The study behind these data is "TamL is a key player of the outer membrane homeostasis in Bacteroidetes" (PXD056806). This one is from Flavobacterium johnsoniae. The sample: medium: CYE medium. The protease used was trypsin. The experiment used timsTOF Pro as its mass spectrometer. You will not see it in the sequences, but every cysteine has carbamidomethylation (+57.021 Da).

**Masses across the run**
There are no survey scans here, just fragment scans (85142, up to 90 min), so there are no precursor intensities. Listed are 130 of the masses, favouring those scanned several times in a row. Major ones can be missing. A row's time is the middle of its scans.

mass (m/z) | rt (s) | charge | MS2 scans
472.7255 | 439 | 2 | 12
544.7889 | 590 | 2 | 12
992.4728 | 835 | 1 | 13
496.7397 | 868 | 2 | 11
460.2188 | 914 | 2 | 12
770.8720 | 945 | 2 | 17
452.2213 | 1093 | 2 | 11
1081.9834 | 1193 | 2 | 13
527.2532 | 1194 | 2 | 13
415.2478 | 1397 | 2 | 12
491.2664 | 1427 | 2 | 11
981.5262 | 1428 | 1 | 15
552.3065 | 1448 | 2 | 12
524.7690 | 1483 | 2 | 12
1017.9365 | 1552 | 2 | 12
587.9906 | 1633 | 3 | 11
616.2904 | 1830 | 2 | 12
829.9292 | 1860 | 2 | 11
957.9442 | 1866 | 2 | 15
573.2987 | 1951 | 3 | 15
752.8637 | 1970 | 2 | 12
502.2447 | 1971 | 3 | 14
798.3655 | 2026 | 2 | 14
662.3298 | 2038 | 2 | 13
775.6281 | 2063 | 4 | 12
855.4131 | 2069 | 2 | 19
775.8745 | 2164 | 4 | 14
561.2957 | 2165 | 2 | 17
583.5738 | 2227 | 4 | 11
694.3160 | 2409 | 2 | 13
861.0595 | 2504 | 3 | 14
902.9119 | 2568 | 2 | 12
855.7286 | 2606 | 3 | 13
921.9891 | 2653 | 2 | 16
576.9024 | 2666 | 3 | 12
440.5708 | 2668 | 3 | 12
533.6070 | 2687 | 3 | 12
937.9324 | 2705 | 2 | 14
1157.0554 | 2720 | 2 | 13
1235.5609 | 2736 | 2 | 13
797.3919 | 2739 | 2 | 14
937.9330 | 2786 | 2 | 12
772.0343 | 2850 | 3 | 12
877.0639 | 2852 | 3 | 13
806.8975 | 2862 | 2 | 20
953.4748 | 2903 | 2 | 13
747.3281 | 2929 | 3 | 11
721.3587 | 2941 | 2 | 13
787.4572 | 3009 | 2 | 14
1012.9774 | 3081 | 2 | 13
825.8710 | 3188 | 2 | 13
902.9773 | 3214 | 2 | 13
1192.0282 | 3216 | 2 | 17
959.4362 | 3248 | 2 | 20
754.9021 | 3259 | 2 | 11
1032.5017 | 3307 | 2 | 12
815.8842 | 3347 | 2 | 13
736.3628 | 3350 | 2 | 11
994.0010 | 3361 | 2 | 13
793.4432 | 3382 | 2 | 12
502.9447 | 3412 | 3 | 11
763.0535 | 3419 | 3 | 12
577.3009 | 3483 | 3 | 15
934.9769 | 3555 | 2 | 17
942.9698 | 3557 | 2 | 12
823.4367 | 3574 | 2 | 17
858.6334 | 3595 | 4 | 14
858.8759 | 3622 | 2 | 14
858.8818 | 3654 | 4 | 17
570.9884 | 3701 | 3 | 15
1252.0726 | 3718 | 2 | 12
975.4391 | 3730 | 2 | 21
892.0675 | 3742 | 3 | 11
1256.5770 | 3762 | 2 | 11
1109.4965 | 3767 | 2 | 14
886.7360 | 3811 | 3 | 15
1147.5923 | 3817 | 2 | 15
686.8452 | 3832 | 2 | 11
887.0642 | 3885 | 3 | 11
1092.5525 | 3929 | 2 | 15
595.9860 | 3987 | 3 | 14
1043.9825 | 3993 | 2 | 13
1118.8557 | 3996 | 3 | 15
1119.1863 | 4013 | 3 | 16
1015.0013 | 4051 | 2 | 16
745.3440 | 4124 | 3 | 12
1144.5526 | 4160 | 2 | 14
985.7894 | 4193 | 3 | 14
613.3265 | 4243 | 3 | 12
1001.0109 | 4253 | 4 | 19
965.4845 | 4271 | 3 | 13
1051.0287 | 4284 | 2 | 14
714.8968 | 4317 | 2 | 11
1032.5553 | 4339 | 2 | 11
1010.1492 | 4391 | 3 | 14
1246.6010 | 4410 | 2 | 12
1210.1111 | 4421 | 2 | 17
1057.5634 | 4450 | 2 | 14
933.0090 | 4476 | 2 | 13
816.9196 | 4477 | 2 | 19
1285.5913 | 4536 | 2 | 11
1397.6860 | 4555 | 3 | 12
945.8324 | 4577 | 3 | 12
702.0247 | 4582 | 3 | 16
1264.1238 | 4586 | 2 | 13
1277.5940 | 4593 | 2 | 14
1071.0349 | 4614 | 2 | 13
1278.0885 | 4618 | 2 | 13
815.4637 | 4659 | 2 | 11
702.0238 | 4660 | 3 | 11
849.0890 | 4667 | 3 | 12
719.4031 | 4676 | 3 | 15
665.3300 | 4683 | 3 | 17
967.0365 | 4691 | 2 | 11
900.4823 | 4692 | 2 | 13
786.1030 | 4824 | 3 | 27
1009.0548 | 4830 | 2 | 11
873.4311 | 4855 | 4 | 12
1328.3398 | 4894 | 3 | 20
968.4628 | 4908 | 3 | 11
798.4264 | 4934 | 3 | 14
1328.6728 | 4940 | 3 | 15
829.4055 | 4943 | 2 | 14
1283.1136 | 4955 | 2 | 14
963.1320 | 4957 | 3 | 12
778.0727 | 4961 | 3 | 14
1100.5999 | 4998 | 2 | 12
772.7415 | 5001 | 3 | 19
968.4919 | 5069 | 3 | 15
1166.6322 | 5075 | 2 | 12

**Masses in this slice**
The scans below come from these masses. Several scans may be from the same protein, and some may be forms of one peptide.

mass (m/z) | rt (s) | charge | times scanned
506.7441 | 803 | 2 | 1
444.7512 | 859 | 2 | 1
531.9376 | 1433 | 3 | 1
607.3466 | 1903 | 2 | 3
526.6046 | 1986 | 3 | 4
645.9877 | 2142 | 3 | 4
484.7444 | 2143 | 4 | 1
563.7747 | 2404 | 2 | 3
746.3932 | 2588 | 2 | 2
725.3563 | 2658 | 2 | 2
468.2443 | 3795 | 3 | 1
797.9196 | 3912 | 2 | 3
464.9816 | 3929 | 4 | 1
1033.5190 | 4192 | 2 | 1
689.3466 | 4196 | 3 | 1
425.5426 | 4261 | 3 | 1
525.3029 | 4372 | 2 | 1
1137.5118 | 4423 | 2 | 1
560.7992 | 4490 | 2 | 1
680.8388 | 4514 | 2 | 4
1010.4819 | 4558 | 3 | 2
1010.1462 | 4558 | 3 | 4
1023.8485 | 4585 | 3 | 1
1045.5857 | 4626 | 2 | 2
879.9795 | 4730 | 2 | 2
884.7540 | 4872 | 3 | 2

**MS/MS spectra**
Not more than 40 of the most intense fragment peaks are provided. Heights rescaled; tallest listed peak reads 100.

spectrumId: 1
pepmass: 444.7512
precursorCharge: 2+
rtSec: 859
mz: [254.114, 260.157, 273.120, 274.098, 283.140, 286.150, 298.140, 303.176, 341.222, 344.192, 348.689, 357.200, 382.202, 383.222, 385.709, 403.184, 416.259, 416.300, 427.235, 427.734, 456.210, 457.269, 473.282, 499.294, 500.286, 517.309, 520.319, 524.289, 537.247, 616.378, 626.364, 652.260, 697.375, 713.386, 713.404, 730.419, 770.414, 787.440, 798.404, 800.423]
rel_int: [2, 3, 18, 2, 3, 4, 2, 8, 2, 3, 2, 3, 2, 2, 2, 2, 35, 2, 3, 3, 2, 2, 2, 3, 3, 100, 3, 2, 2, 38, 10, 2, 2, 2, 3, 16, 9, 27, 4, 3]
Ranking:
1) TGNVTIGAR (prob. 99%)
Fragment matches: b(3) (273.120) | y(3)-NH3 (286.150) | y(3) (303.176) | y(7)-NH3²⁺ (357.200) | y(8)-NH3²⁺ (385.709) | y(4) (416.259) | b(5)-NH3 (456.210) | y(5)-H2O (499.294) | y(5)-NH3 (500.286) | y(5) (517.309) | y(6) (616.378) | y(7)-NH3 (713.386) | y(7) (730.419) | y(8)-NH3 (770.414) | y(8) (787.440)

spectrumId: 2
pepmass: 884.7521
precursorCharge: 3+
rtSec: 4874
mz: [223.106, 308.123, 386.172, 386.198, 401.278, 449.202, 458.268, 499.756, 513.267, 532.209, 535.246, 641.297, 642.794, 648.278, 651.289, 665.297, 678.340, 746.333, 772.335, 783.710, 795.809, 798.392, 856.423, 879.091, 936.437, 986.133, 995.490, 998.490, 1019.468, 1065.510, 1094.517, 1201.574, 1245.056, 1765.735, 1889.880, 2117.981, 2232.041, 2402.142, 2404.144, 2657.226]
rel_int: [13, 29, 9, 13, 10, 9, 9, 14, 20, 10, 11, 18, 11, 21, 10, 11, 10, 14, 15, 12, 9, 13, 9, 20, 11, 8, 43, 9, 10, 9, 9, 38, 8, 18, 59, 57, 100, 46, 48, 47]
Ranking:
1) SYGLNEVADYWEQVIIMNDHQK (prob. 90%)
Fragment matches: a(2) (223.106) | b(3) (308.123) | int VADY (449.202) | y(8)²⁺ (499.756) | b(5) (535.246) | y(5) (641.297) | b(7)-NH3 (746.333) | y(6) (772.335) | y(15)-H2O²⁺ (936.437) | y(8) (998.490) | y(20)²⁺ (1201.574) | b(21)-NH3²⁺ (1245.056) | y(15) (1889.880) | y(17) (2117.981) | y(18) (2232.041) | y(20) (2402.142)

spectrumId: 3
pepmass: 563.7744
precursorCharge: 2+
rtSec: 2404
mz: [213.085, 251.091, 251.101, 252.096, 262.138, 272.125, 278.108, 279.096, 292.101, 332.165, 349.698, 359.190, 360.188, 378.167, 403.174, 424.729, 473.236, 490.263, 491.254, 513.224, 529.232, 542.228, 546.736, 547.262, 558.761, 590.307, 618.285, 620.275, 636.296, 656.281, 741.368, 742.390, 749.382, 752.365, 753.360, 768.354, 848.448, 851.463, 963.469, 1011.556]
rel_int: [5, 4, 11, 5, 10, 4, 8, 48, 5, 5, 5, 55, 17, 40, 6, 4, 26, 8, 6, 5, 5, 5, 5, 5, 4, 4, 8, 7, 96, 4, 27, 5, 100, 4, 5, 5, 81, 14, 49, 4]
Ranking:
1) YDVLYNPDK (prob. 99%)
Fragment matches: int PD (213.085) | a(2) (251.101) | y(2) (262.138) | b(2) (279.096) | y(3) (359.190) | b(3) (378.167) | y(7)²⁺ (424.729) | y(4) (473.236) | int VLYN (490.263) | b(4) (491.254) | y(5)-H2O (618.285) | y(5) (636.296) | y(6) (749.382) | b(6) (768.354) | y(7) (848.448) | y(8) (963.469)

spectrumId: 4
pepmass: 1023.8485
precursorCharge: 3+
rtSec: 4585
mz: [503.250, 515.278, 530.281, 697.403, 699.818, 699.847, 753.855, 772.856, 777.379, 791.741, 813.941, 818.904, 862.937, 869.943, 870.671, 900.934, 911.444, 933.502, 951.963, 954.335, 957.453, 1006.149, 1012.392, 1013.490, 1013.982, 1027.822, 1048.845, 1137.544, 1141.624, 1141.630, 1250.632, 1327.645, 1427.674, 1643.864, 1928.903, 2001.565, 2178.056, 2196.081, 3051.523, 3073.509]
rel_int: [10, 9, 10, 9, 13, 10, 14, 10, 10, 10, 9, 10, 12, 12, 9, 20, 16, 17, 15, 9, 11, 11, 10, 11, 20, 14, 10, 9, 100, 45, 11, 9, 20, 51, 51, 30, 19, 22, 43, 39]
Ranking:
1) IKDWNDPNTDNIPIYEPGLSEIVAEAR (prob. 60%)
Fragment matches: int PIYE (503.250) | b(13)-NH3²⁺ (753.855) | b(14)²⁺ (818.904) | b(17)²⁺ (1013.490) | y(11) (1141.624) | y(15) (1643.864) | b(16) (1928.903) | b(19)-H2O (2178.056) | b(19) (2196.081)

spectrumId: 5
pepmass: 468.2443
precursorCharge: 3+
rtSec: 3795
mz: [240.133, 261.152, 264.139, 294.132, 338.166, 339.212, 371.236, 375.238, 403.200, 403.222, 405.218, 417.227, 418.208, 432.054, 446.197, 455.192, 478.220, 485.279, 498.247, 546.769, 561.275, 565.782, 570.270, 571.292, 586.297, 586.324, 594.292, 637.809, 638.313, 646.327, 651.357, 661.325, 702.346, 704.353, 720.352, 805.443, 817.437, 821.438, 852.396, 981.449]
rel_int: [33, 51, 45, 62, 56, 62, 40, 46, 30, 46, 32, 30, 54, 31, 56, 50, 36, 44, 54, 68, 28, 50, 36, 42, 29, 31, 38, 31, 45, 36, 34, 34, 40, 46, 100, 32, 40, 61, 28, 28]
Ranking:
1) KSGFYHLFEFK (prob. 90%)
Fragment matches: b(4)-NH3 (403.200) | y(3)-H2O (405.218) | int SGFY (455.192) | b(9)-NH3²⁺ (546.769) | y(8)²⁺ (565.782) | y(9)²⁺ (594.292) | y(10)²⁺ (637.809) | y(10)²⁺ isotope (638.313) | b(6)-H2O (702.346) | b(6) (720.352)

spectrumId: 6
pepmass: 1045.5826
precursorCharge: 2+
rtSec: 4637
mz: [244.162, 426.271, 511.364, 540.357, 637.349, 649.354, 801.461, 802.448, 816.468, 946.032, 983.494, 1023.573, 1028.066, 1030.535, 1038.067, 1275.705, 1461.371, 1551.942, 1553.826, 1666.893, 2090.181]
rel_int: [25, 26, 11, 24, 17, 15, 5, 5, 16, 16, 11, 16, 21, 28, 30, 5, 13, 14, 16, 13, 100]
Ranking:
1) QALLLNYQTPSLVYIEPK (prob. 90%)
Fragment matches: y(2) (244.162) | b(4) (426.271) | y(5) (649.354) | b(7) (816.468) | y(16)²⁺ (946.032)

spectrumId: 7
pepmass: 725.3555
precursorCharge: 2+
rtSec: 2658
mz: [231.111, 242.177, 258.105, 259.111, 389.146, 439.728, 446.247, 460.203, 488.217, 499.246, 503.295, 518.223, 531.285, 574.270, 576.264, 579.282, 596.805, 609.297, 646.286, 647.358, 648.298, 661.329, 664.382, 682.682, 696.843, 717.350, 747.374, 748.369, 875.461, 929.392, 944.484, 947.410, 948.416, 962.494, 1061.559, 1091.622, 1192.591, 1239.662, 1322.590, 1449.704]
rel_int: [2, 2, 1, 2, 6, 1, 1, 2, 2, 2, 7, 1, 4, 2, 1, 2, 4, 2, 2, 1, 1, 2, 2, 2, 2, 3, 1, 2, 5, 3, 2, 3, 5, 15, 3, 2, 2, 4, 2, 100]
Ranking:
1) GAEMVSKEDWGLK (prob. 99%)
Fragment matches: b(3) (258.105) | b(4) (389.146) | int SKED (460.203) | b(5) (488.217) | y(4) (503.295) | y(9)²⁺ (531.285) | y(10)²⁺ (596.805) | y(11)²⁺ (661.329) | y(12)²⁺ (696.843) | y(6) (747.374) | y(7) (875.461) | b(9)-H2O (929.392) | y(8)-H2O (944.484) | b(9) (947.410) | y(8) (962.494) | y(9) (1061.559) | y(10) (1192.591) | parent (1449.704)

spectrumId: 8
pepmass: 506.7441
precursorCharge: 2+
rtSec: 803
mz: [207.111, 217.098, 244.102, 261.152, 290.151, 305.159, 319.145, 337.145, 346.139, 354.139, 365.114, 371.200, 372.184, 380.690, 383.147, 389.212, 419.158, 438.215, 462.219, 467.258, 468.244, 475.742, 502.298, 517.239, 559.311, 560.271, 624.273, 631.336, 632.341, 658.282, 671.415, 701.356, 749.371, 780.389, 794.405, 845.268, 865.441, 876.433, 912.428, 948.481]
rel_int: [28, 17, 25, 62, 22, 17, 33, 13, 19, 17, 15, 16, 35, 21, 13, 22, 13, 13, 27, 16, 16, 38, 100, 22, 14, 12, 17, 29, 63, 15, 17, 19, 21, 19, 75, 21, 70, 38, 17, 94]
Ranking:
1) M(ox)AYEIQNK (prob. 99%)
Fragment matches: y(2) (261.152) | y(3)-NH3 (372.184) | y(3) (389.212) | y(4) (502.298) | b(5)-CH4SO (560.271) | b(5) (624.273) | y(5) (631.336) | y(6) (794.405) | y(7) (865.441)

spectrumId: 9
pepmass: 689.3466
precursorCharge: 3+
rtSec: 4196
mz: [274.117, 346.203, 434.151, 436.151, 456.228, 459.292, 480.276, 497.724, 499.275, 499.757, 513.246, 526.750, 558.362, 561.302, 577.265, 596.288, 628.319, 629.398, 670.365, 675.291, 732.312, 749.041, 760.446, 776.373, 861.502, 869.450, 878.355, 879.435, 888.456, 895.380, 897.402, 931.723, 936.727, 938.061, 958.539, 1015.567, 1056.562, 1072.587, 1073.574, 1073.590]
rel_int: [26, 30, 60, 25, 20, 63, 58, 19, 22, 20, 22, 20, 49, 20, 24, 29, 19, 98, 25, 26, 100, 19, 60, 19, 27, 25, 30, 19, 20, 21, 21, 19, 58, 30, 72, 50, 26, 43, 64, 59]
Ranking:
1) ICCIGAGYVGGPTMAVIAQK (prob. 99%)
Fragment matches: b(2) (274.117) | y(3) (346.203) | b(3) (434.151) | y(4) (459.292) | y(10)-H2O²⁺ (499.275) | y(5) (558.362) | y(6) (629.398) | b(6) (675.291) | b(7) (732.312) | y(7) (760.446) | y(8) (861.502) | y(18)-NH3²⁺ (888.456) | b(8) (895.380) | y(9) (958.539) | y(10) (1015.567) | y(11) (1072.587)

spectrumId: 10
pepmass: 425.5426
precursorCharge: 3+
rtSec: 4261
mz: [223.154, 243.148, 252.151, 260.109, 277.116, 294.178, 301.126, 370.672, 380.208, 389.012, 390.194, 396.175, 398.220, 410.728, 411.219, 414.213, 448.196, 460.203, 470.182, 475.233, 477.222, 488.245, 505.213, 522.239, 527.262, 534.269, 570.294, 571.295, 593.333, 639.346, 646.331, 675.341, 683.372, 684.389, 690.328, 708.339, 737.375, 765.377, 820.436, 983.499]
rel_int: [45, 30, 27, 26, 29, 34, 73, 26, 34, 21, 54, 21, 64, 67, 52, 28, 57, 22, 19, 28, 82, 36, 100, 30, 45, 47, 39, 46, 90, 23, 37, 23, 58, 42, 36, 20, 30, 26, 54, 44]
Ranking:
1) SGFYHLFEFK (prob. 99%)
Fragment matches: y(2) (294.178) | y(6)²⁺ (410.728) | y(4) (570.294) | y(5) (683.372) | y(6) (820.436) | y(7) (983.499)

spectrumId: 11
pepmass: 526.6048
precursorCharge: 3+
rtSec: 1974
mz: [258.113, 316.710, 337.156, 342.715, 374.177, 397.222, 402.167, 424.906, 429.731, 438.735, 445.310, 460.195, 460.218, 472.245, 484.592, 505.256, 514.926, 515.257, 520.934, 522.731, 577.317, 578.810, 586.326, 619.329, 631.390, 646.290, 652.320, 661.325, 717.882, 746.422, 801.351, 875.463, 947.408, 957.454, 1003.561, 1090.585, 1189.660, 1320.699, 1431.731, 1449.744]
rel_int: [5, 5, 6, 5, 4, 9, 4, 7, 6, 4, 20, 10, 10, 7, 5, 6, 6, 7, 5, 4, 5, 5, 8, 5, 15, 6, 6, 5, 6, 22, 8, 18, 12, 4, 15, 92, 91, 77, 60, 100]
Compared with scan 7, the neutral mass is about 128.10 Da heavier. Recurring here: scan 7's b(3) and b(9). Moved by the same mass: scan 7's y(4) to 631.390 (y(5) here), y(6) to 875.463 (y(7) here), y(7) to 1003.561 (y(8) here), y(8) to 1090.585 (y(9) here), y(9) to 1189.660 (y(10) here).
Ranking:
1) GAEMVSKEDWGLKK (prob. 99%)
Fragment matches: b(3) (258.113) | y(4) (445.310) | parent-NH3³⁺ (520.934) | y(10)-H2O²⁺ (586.326) | y(5) (631.390) | y(6) (746.422) | y(7) (875.463) | b(9) (947.408) | y(8) (1003.561) | y(9) (1090.585) | y(10) (1189.660) | y(11) (1320.699) | y(12)-H2O (1431.731) | y(12) (1449.744)

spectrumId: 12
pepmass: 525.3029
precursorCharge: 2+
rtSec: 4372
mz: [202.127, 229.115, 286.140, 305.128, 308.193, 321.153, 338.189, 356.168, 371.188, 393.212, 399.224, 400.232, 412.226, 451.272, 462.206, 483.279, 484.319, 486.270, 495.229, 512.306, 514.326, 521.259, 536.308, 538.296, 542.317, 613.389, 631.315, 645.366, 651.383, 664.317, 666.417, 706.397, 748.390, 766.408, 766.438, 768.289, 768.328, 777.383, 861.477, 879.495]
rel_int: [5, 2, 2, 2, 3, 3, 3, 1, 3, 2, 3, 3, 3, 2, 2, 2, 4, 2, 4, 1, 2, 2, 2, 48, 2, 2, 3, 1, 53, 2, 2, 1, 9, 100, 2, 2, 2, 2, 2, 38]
Ranking:
1) GLIDLSLYR (prob. 99%)
Fragment matches: y(2)-NH3 (321.153) | b(4) (399.224) | y(3) (451.272) | b(5) (512.306) | y(4) (538.296) | y(5) (651.383) | y(6) (766.408) | y(7)-H2O (861.477) | y(7) (879.495)

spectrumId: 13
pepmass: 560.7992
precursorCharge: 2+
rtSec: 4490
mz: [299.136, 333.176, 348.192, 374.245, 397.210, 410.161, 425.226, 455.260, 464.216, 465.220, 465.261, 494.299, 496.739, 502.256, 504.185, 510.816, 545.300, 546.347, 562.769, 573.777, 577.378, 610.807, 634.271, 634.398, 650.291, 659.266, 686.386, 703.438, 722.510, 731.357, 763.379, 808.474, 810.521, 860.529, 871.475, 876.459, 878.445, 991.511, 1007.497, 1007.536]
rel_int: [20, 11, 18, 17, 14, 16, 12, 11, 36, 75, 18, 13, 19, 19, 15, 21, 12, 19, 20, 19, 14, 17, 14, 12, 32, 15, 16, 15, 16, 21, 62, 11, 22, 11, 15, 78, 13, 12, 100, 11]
Ranking:
1) IMIIWMADK (prob. 99%)
Fragment matches: y(3) (333.176) | y(4) (464.216) | int WMAD (504.185) | y(5) (650.291) | y(6) (763.379) | y(7) (876.459) | y(8) (1007.497)

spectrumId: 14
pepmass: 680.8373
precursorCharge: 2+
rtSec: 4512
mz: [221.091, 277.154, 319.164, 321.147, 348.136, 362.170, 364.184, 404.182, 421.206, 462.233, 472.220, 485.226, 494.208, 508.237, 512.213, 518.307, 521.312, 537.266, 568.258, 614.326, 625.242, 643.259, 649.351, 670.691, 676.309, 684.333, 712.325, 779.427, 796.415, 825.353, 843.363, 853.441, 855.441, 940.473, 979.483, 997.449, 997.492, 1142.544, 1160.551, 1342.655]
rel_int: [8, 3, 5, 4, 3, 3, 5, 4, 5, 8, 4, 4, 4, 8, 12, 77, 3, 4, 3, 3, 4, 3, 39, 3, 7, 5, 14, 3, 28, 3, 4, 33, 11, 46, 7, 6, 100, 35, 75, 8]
Ranking:
1) SLYGSGFMPFVR (prob. 99%)
Fragment matches: int YG (221.091) | int LY (277.154) | b(3) (364.184) | b(4) (421.206) | y(8)-NH3²⁺ (462.233) | b(5) (508.237) | y(4) (518.307) | y(5) (649.351) | a(7) (684.333) | b(7) (712.325) | y(6) (796.415) | b(8)-H2O (825.353) | b(8) (843.363) | y(7) (853.441) | y(8) (940.473) | y(9)-H2O (979.483) | y(9) (997.492) | y(10)-H2O (1142.544) | y(10) (1160.551)

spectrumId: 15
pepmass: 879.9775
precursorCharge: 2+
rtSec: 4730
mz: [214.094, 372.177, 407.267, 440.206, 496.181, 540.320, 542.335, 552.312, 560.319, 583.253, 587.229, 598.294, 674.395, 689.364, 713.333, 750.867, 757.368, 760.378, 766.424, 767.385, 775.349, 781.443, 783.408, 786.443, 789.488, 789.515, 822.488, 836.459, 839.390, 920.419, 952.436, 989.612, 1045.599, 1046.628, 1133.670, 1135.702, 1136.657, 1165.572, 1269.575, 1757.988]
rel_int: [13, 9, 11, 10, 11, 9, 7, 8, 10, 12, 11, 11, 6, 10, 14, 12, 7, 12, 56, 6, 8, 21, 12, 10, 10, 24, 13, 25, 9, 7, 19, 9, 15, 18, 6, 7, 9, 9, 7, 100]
Ranking:
1) IDPNWSGSIPATLFIK (prob. 90%)
Fragment matches: y(3) (407.267) | b(4) (440.206) | b(6) (713.333) | y(7) (789.488) | b(9)-H2O (952.436) | y(9) (989.612) | y(10) (1046.628) | y(11) (1133.670)

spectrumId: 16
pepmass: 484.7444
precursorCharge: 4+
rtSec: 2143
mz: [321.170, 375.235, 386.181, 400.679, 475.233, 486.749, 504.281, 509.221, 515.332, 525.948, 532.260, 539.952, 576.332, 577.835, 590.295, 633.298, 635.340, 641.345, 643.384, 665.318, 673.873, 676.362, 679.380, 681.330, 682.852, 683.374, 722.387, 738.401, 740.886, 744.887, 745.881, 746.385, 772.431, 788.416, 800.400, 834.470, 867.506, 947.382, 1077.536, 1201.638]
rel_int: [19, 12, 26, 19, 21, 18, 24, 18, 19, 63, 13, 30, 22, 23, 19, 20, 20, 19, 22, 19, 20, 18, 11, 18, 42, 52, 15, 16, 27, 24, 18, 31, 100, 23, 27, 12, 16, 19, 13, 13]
Ranking:
1) SGESPNPDRELIHESLR (prob. 90%)
Fragment matches: y(5)²⁺ (321.170) | y(3) (375.235) | y(4) (504.281) | y(13)³⁺ (525.948) | y(5) (641.345) | y(11)-H2O²⁺ (673.873) | y(13)²⁺ (788.416) | y(7) (867.506)

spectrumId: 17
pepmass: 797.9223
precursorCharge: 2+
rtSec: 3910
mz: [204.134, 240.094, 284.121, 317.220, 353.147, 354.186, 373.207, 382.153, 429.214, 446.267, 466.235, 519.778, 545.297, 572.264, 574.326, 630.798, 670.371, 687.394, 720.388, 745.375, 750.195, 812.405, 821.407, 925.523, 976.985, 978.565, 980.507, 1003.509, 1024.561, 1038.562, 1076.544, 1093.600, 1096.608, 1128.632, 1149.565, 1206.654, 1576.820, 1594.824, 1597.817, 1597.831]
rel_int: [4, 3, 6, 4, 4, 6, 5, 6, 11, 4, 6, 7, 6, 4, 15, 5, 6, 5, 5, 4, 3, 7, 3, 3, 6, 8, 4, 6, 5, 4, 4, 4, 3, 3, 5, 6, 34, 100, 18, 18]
Ranking:
1) ETASLDKYLQEIGK (prob. 99%)
Fragment matches: y(2) (204.134) | b(3)-H2O (284.121) | y(3) (317.220) | int TASL (373.207) | y(4) (446.267) | y(5) (574.326) | b(11)-H2O²⁺ (630.798) | y(6)-NH3 (670.371) | y(6) (687.394) | b(7) (745.375) | y(8) (978.565) | b(9)-H2O (1003.509) | y(9)-NH3 (1076.544) | y(9) (1093.600) | b(10) (1149.565) | y(10) (1206.654)

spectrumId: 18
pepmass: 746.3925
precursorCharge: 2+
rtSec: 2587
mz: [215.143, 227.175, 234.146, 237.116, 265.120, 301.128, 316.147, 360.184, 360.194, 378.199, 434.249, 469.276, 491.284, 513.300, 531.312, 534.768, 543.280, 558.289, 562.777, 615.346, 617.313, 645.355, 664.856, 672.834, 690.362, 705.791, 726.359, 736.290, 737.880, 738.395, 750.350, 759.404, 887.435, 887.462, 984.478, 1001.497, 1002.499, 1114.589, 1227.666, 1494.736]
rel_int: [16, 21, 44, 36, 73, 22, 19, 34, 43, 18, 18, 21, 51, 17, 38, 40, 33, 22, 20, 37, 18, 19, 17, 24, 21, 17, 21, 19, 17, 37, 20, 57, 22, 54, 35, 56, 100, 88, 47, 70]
Ranking:
1) YTLINQNNPSLSK (prob. 99%)
Fragment matches: int LI (227.175) | y(2) (234.146) | b(2) (265.120) | b(3)-H2O (360.194) | b(3) (378.199) | int LINQ (469.276) | b(4) (491.284) | y(5)-H2O (513.300) | y(5) (531.312) | y(6) (645.355) | y(12)²⁺ (664.856) | parent-NH3²⁺ (737.880) | y(7) (759.404) | y(8) (887.462) | y(9)-NH3 (984.478) | y(9) (1001.497) | y(10) (1114.589) | y(11) (1227.666)

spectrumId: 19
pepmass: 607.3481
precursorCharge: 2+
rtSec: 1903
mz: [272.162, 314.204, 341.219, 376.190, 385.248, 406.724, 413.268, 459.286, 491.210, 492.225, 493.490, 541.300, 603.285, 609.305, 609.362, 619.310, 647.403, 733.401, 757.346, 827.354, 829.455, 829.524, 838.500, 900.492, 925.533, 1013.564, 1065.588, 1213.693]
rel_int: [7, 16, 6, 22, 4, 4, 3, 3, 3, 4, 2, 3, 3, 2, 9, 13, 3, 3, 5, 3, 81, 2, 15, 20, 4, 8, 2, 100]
Ranking:
1) VLTIPNTVNSR (prob. 60%)
Fragment matches: b(3) (314.204) | y(3) (376.190) | b(8) (838.500) | y(8) (900.492) | parent (1213.693)

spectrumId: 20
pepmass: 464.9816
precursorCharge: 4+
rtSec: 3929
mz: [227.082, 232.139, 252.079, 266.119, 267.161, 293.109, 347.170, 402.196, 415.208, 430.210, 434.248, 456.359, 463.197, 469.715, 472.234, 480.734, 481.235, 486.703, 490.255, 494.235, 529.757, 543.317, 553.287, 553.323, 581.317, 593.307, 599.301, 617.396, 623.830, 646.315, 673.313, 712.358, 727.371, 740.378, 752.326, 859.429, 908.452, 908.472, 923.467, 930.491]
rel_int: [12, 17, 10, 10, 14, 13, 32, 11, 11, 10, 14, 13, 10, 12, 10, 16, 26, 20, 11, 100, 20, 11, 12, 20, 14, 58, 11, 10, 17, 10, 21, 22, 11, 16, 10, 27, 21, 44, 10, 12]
Ranking:
1) IYEFMHKPAFVFDGR (prob. 90%)
Fragment matches: y(2) (232.139) | y(3) (347.170) | y(4) (494.235) | y(5) (593.307) | y(6) (740.378) | y(8) (908.472)

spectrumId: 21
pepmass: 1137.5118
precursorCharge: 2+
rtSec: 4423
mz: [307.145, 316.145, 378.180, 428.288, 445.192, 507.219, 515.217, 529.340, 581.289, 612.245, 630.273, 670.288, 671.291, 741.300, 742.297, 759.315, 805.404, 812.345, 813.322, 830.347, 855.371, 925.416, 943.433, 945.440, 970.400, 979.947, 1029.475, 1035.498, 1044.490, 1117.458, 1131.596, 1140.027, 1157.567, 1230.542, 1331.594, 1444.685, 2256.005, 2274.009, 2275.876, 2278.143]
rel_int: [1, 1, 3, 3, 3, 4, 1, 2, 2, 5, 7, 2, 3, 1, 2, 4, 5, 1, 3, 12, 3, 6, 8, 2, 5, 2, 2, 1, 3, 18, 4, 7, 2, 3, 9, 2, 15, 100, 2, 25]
Ranking:
1) SEVENAEALTIFDNAYEACK (prob. 99%)
Fragment matches: y(2) (307.145) | b(3) (316.145) | y(3) (378.180) | b(4) (445.192) | y(4) (507.219) | b(6) (630.273) | y(5) (670.288) | b(7)-H2O (741.300) | b(7)-NH3 (742.297) | b(7) (759.315) | b(8)-H2O (812.345) | b(8)-NH3 (813.322) | b(8) (830.347) | y(7) (855.371) | b(9)-H2O (925.416) | b(9) (943.433) | y(8) (970.400) | y(17)²⁺ (979.947) | y(18)²⁺ (1029.475) | b(10) (1044.490) | y(9) (1117.458) | b(11) (1157.567) | y(10) (1230.542) | y(11) (1331.594) | y(12) (1444.685) | parent (2274.009)

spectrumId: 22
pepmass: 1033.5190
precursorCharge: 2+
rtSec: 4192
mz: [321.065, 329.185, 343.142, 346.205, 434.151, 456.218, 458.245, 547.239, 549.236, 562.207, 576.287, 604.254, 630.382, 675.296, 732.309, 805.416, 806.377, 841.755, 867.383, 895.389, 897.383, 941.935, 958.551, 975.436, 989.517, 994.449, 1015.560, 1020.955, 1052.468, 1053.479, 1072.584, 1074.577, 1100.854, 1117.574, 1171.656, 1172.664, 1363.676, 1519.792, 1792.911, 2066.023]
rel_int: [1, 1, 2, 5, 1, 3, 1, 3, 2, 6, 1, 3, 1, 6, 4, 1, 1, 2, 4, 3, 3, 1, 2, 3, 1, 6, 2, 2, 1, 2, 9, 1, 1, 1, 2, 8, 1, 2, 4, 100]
Same neutral mass as scan 9, in a different charge state and at about the same time. Recurring here: scan 9's b(3), b(6), b(7), b(8), y(3), y(9), y(10) and y(11).
Ranking:
1) ICCIGAGYVGGPTMAVIAQK (prob. 99%)
Fragment matches: y(3)-NH3 (329.185) | y(3) (346.205) | b(3) (434.151) | b(4) (547.239) | b(5) (604.254) | b(6) (675.296) | b(7) (732.309) | a(8) (867.383) | b(8) (895.389) | y(9) (958.551) | b(9) (994.449) | y(10) (1015.560) | y(11) (1072.584) | y(12) (1171.656) | y(16) (1519.792) | y(18) (1792.911) | parent (2066.023)

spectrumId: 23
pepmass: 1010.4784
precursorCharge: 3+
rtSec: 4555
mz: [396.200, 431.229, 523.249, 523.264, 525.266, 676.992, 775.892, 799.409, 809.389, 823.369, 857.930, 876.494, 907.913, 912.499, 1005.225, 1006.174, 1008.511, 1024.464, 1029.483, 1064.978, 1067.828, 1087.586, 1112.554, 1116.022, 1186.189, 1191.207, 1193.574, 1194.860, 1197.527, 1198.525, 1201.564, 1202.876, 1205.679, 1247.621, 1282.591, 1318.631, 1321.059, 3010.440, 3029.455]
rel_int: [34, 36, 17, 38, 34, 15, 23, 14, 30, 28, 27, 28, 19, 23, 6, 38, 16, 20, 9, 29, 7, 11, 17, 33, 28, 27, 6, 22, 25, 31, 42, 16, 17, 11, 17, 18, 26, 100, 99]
Ranking:
1) YESNIN(deam)RPAFSDSYWNTALYLGAGYR (prob. 45%)
2) YESN(deam)INRPAFSDSYWNTALYLGAGYR (prob. 35%)
Too few site-determining ions to place the modification firmly.
Fragment matches for the first candidate: y(5) (523.264) | y(7) (799.409) | y(14)-NH3²⁺ (809.389) | b(14)²⁺ (823.369) | y(8) (912.499) | b(9)-NH3 (1029.483) | b(19)²⁺ (1116.022) | b(10) (1193.574) | b(20)²⁺ (1197.527) | b(22)²⁺ (1282.591)

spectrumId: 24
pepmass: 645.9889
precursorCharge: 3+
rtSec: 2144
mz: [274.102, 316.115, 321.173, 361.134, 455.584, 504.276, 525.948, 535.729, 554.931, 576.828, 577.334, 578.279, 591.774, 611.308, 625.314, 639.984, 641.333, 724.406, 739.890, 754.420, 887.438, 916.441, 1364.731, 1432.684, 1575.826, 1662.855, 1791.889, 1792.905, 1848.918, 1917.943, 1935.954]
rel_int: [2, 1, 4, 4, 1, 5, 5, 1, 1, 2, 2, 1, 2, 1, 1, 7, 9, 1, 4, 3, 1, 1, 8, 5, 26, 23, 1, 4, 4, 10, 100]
Same neutral mass as scan 16, at another charge and at about the same time. The peaks in common include scan 16's y(4), y(5) and y(5)²⁺.
Ranking:
1) SGESPNPDRELIHESLR (prob. 99%)
Fragment matches: b(3) (274.102) | y(5)²⁺ (321.173) | b(4) (361.134) | y(4) (504.276) | y(9)²⁺ (576.828) | y(9)²⁺ isotope (577.334) | b(11)²⁺ (591.774) | parent-H2O³⁺ (639.984) | y(5) (641.333) | y(12)²⁺ (739.890) | y(6) (754.420) | y(15)-H2O²⁺ (887.438) | y(16)-NH3²⁺ (916.441) | y(11) (1364.731) | b(13) (1432.684) | y(13) (1575.826) | y(14) (1662.855) | y(15) (1791.889) | y(16) (1848.918) | parent (1935.954)

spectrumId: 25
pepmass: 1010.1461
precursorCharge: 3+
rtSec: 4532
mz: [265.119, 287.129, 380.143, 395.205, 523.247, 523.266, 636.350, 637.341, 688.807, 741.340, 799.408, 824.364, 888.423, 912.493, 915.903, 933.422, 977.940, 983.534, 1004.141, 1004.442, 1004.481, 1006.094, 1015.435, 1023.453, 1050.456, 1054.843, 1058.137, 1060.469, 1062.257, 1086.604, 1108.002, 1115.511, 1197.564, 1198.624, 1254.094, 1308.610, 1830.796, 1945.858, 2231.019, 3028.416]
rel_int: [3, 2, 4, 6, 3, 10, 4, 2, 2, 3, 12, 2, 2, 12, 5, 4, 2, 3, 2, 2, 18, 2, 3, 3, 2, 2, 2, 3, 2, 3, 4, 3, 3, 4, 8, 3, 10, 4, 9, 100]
Ranking:
1) YESNINRPAFSDSYWNTALYLGAGYR (prob. 90%)
Fragment matches: a(2) (265.119) | b(3) (380.143) | y(3) (395.205) | y(5) (523.266) | y(6) (636.350) | b(12)-H2O²⁺ (688.807) | b(13)²⁺ (741.340) | y(7) (799.408) | y(8) (912.493) | b(15)²⁺ (915.903) | y(9) (983.534) | parent-H2O³⁺ (1004.141) | parent-NH3³⁺ (1004.481) | b(17)²⁺ (1023.453) | b(18)-NH3²⁺ (1050.456) | b(19)²⁺ (1115.511) | y(11) (1198.624) | b(23)-H2O²⁺ (1308.610) | b(15) (1830.796) | parent (3028.416)

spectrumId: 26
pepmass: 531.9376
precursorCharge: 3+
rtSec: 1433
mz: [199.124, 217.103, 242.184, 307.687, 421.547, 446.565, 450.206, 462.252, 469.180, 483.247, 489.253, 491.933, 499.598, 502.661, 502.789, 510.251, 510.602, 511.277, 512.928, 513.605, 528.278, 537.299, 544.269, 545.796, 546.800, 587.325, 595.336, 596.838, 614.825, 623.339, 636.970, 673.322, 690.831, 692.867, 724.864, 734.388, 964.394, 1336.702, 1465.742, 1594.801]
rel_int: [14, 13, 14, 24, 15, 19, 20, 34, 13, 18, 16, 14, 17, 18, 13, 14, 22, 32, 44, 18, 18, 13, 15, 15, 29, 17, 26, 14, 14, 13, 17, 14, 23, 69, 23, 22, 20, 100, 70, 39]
Ranking:
1) GAEM(ox)VSKEDWGLKK (prob. 90%)
Fragment matches: y(5)-NH3²⁺ (307.687) | y(12)³⁺ (489.253) | parent-CH4SO³⁺ (510.602) | y(13)³⁺ (512.928) | y(9)²⁺ (545.796) | y(10)²⁺ (595.336) | y(12)-NH3²⁺ (724.864) | y(11) (1336.702) | y(12) (1465.742)

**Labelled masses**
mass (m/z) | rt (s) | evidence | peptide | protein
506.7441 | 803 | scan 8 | M(ox)AYEIQNK | rpsF
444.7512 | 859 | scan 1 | TGNVTIGAR | Alpha-ketoglutarate decarboxylase (A0A1M5H4P3)
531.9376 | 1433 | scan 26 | GAEM(ox)VSKEDWGLKK | rpsF
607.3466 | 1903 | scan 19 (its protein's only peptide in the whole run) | VLTIPNTVNSR (uncertain) | Por secretion system C-terminal sorting domain-containing protein (A0A1M5TDN9), if the peptide is right (rests on one peptide)
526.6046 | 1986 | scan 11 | GAEMVSKEDWGLKK | rpsF
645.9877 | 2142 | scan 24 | SGESPNPDRELIHESLR | rpoD
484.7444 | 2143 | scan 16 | SGESPNPDRELIHESLR | rpoD
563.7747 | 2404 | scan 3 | YDVLYNPDK | Alpha-ketoglutarate decarboxylase (A0A1M5H4P3)
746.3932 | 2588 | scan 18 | YTLINQNNPSLSK | Outer membrane protein beta-barrel domain-containing protein (A5FGC5)
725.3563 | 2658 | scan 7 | GAEMVSKEDWGLK | rpsF
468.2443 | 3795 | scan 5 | KSGFYHLFEFK | rpsF
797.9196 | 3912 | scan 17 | ETASLDKYLQEIGK | rpoD
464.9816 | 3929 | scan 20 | IYEFMHKPAFVFDGR | UDP-glucose 6-dehydrogenase (A5FN20)
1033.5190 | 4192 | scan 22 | ICCIGAGYVGGPTMAVIAQK | UDP-glucose 6-dehydrogenase (A5FN20)
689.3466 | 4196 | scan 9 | ICCIGAGYVGGPTMAVIAQK | UDP-glucose 6-dehydrogenase (A5FN20)
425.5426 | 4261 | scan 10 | SGFYHLFEFK | rpsF
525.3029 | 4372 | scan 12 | GLIDLSLYR | Outer membrane protein beta-barrel domain-containing protein (A5FGC5)
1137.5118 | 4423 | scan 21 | SEVENAEALTIFDNAYEACK | UDP-glucose 6-dehydrogenase (A5FN20)
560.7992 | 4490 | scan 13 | IMIIWMADK | DNA polymerase-3 subunit delta (A0A1M5RIQ4)
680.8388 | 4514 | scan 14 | SLYGSGFMPFVR | Alpha-ketoglutarate decarboxylase (A0A1M5H4P3)
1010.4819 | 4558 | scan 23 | YESNIN(deam)RPAFSDSYWNTALYLGAGYR (only a guess) | Alpha-ketoglutarate decarboxylase (A0A1M5H4P3), if the peptide is right
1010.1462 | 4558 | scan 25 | YESNINRPAFSDSYWNTALYLGAGYR | Alpha-ketoglutarate decarboxylase (A0A1M5H4P3)
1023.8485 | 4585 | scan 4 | IKDWNDPNTDNIPIYEPGLSEIVAEAR (uncertain) | UDP-glucose 6-dehydrogenase (A5FN20), if the peptide is right
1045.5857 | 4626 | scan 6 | QALLLNYQTPSLVYIEPK | DNA polymerase-3 subunit delta (A0A1M5RIQ4)
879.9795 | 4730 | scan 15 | IDPNWSGSIPATLFIK | Redoxin domain protein (A5FCB6)
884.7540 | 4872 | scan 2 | SYGLNEVADYWEQVIIMNDHQK | UDP-glucose 6-dehydrogenase (A5FN20)

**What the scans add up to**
- Scans 1, 3, 14 and 25: 4 peptides of Alpha-ketoglutarate decarboxylase (SAMN05444388_101693, A0A1M5H4P3). These scans cover residues 125-180 of its 183 residues. Scan 23 may belong here too.
- Scans 2, 9, 20, 21 and 22: 4 peptides of UDP-glucose 6-dehydrogenase (Fjoh_0358, A5FN20). These scans cover residues 6-25, 291-312, 388-407 and 429-443 of its 463 residues. Scan 4 may belong here too.
- Scans 5, 7, 8, 10, 11 and 26: 5 peptides of Small ribosomal subunit protein bS6 (rpsF, A5FE77). These scans cover residues 34-66 of its 113 residues.
- Scans 6 and 13: 2 peptides of DNA polymerase-3 subunit delta (SAMN05444388_108164, A0A1M5RIQ4). These scans cover residues 154-162 and 309-326 of its 382 residues.
- Scans 12 and 18: 2 peptides of Outer membrane protein beta-barrel domain-containing protein (Fjoh_2719, A5FGC5). These scans cover residues 23-31 and 130-142 of its 218 residues.
- Scans 16, 17 and 24: 2 peptides of RNA polymerase primary sigma factor (rpoD, Q5ICN4). These scans cover residues 14-27 and 200-216 of its 287 residues.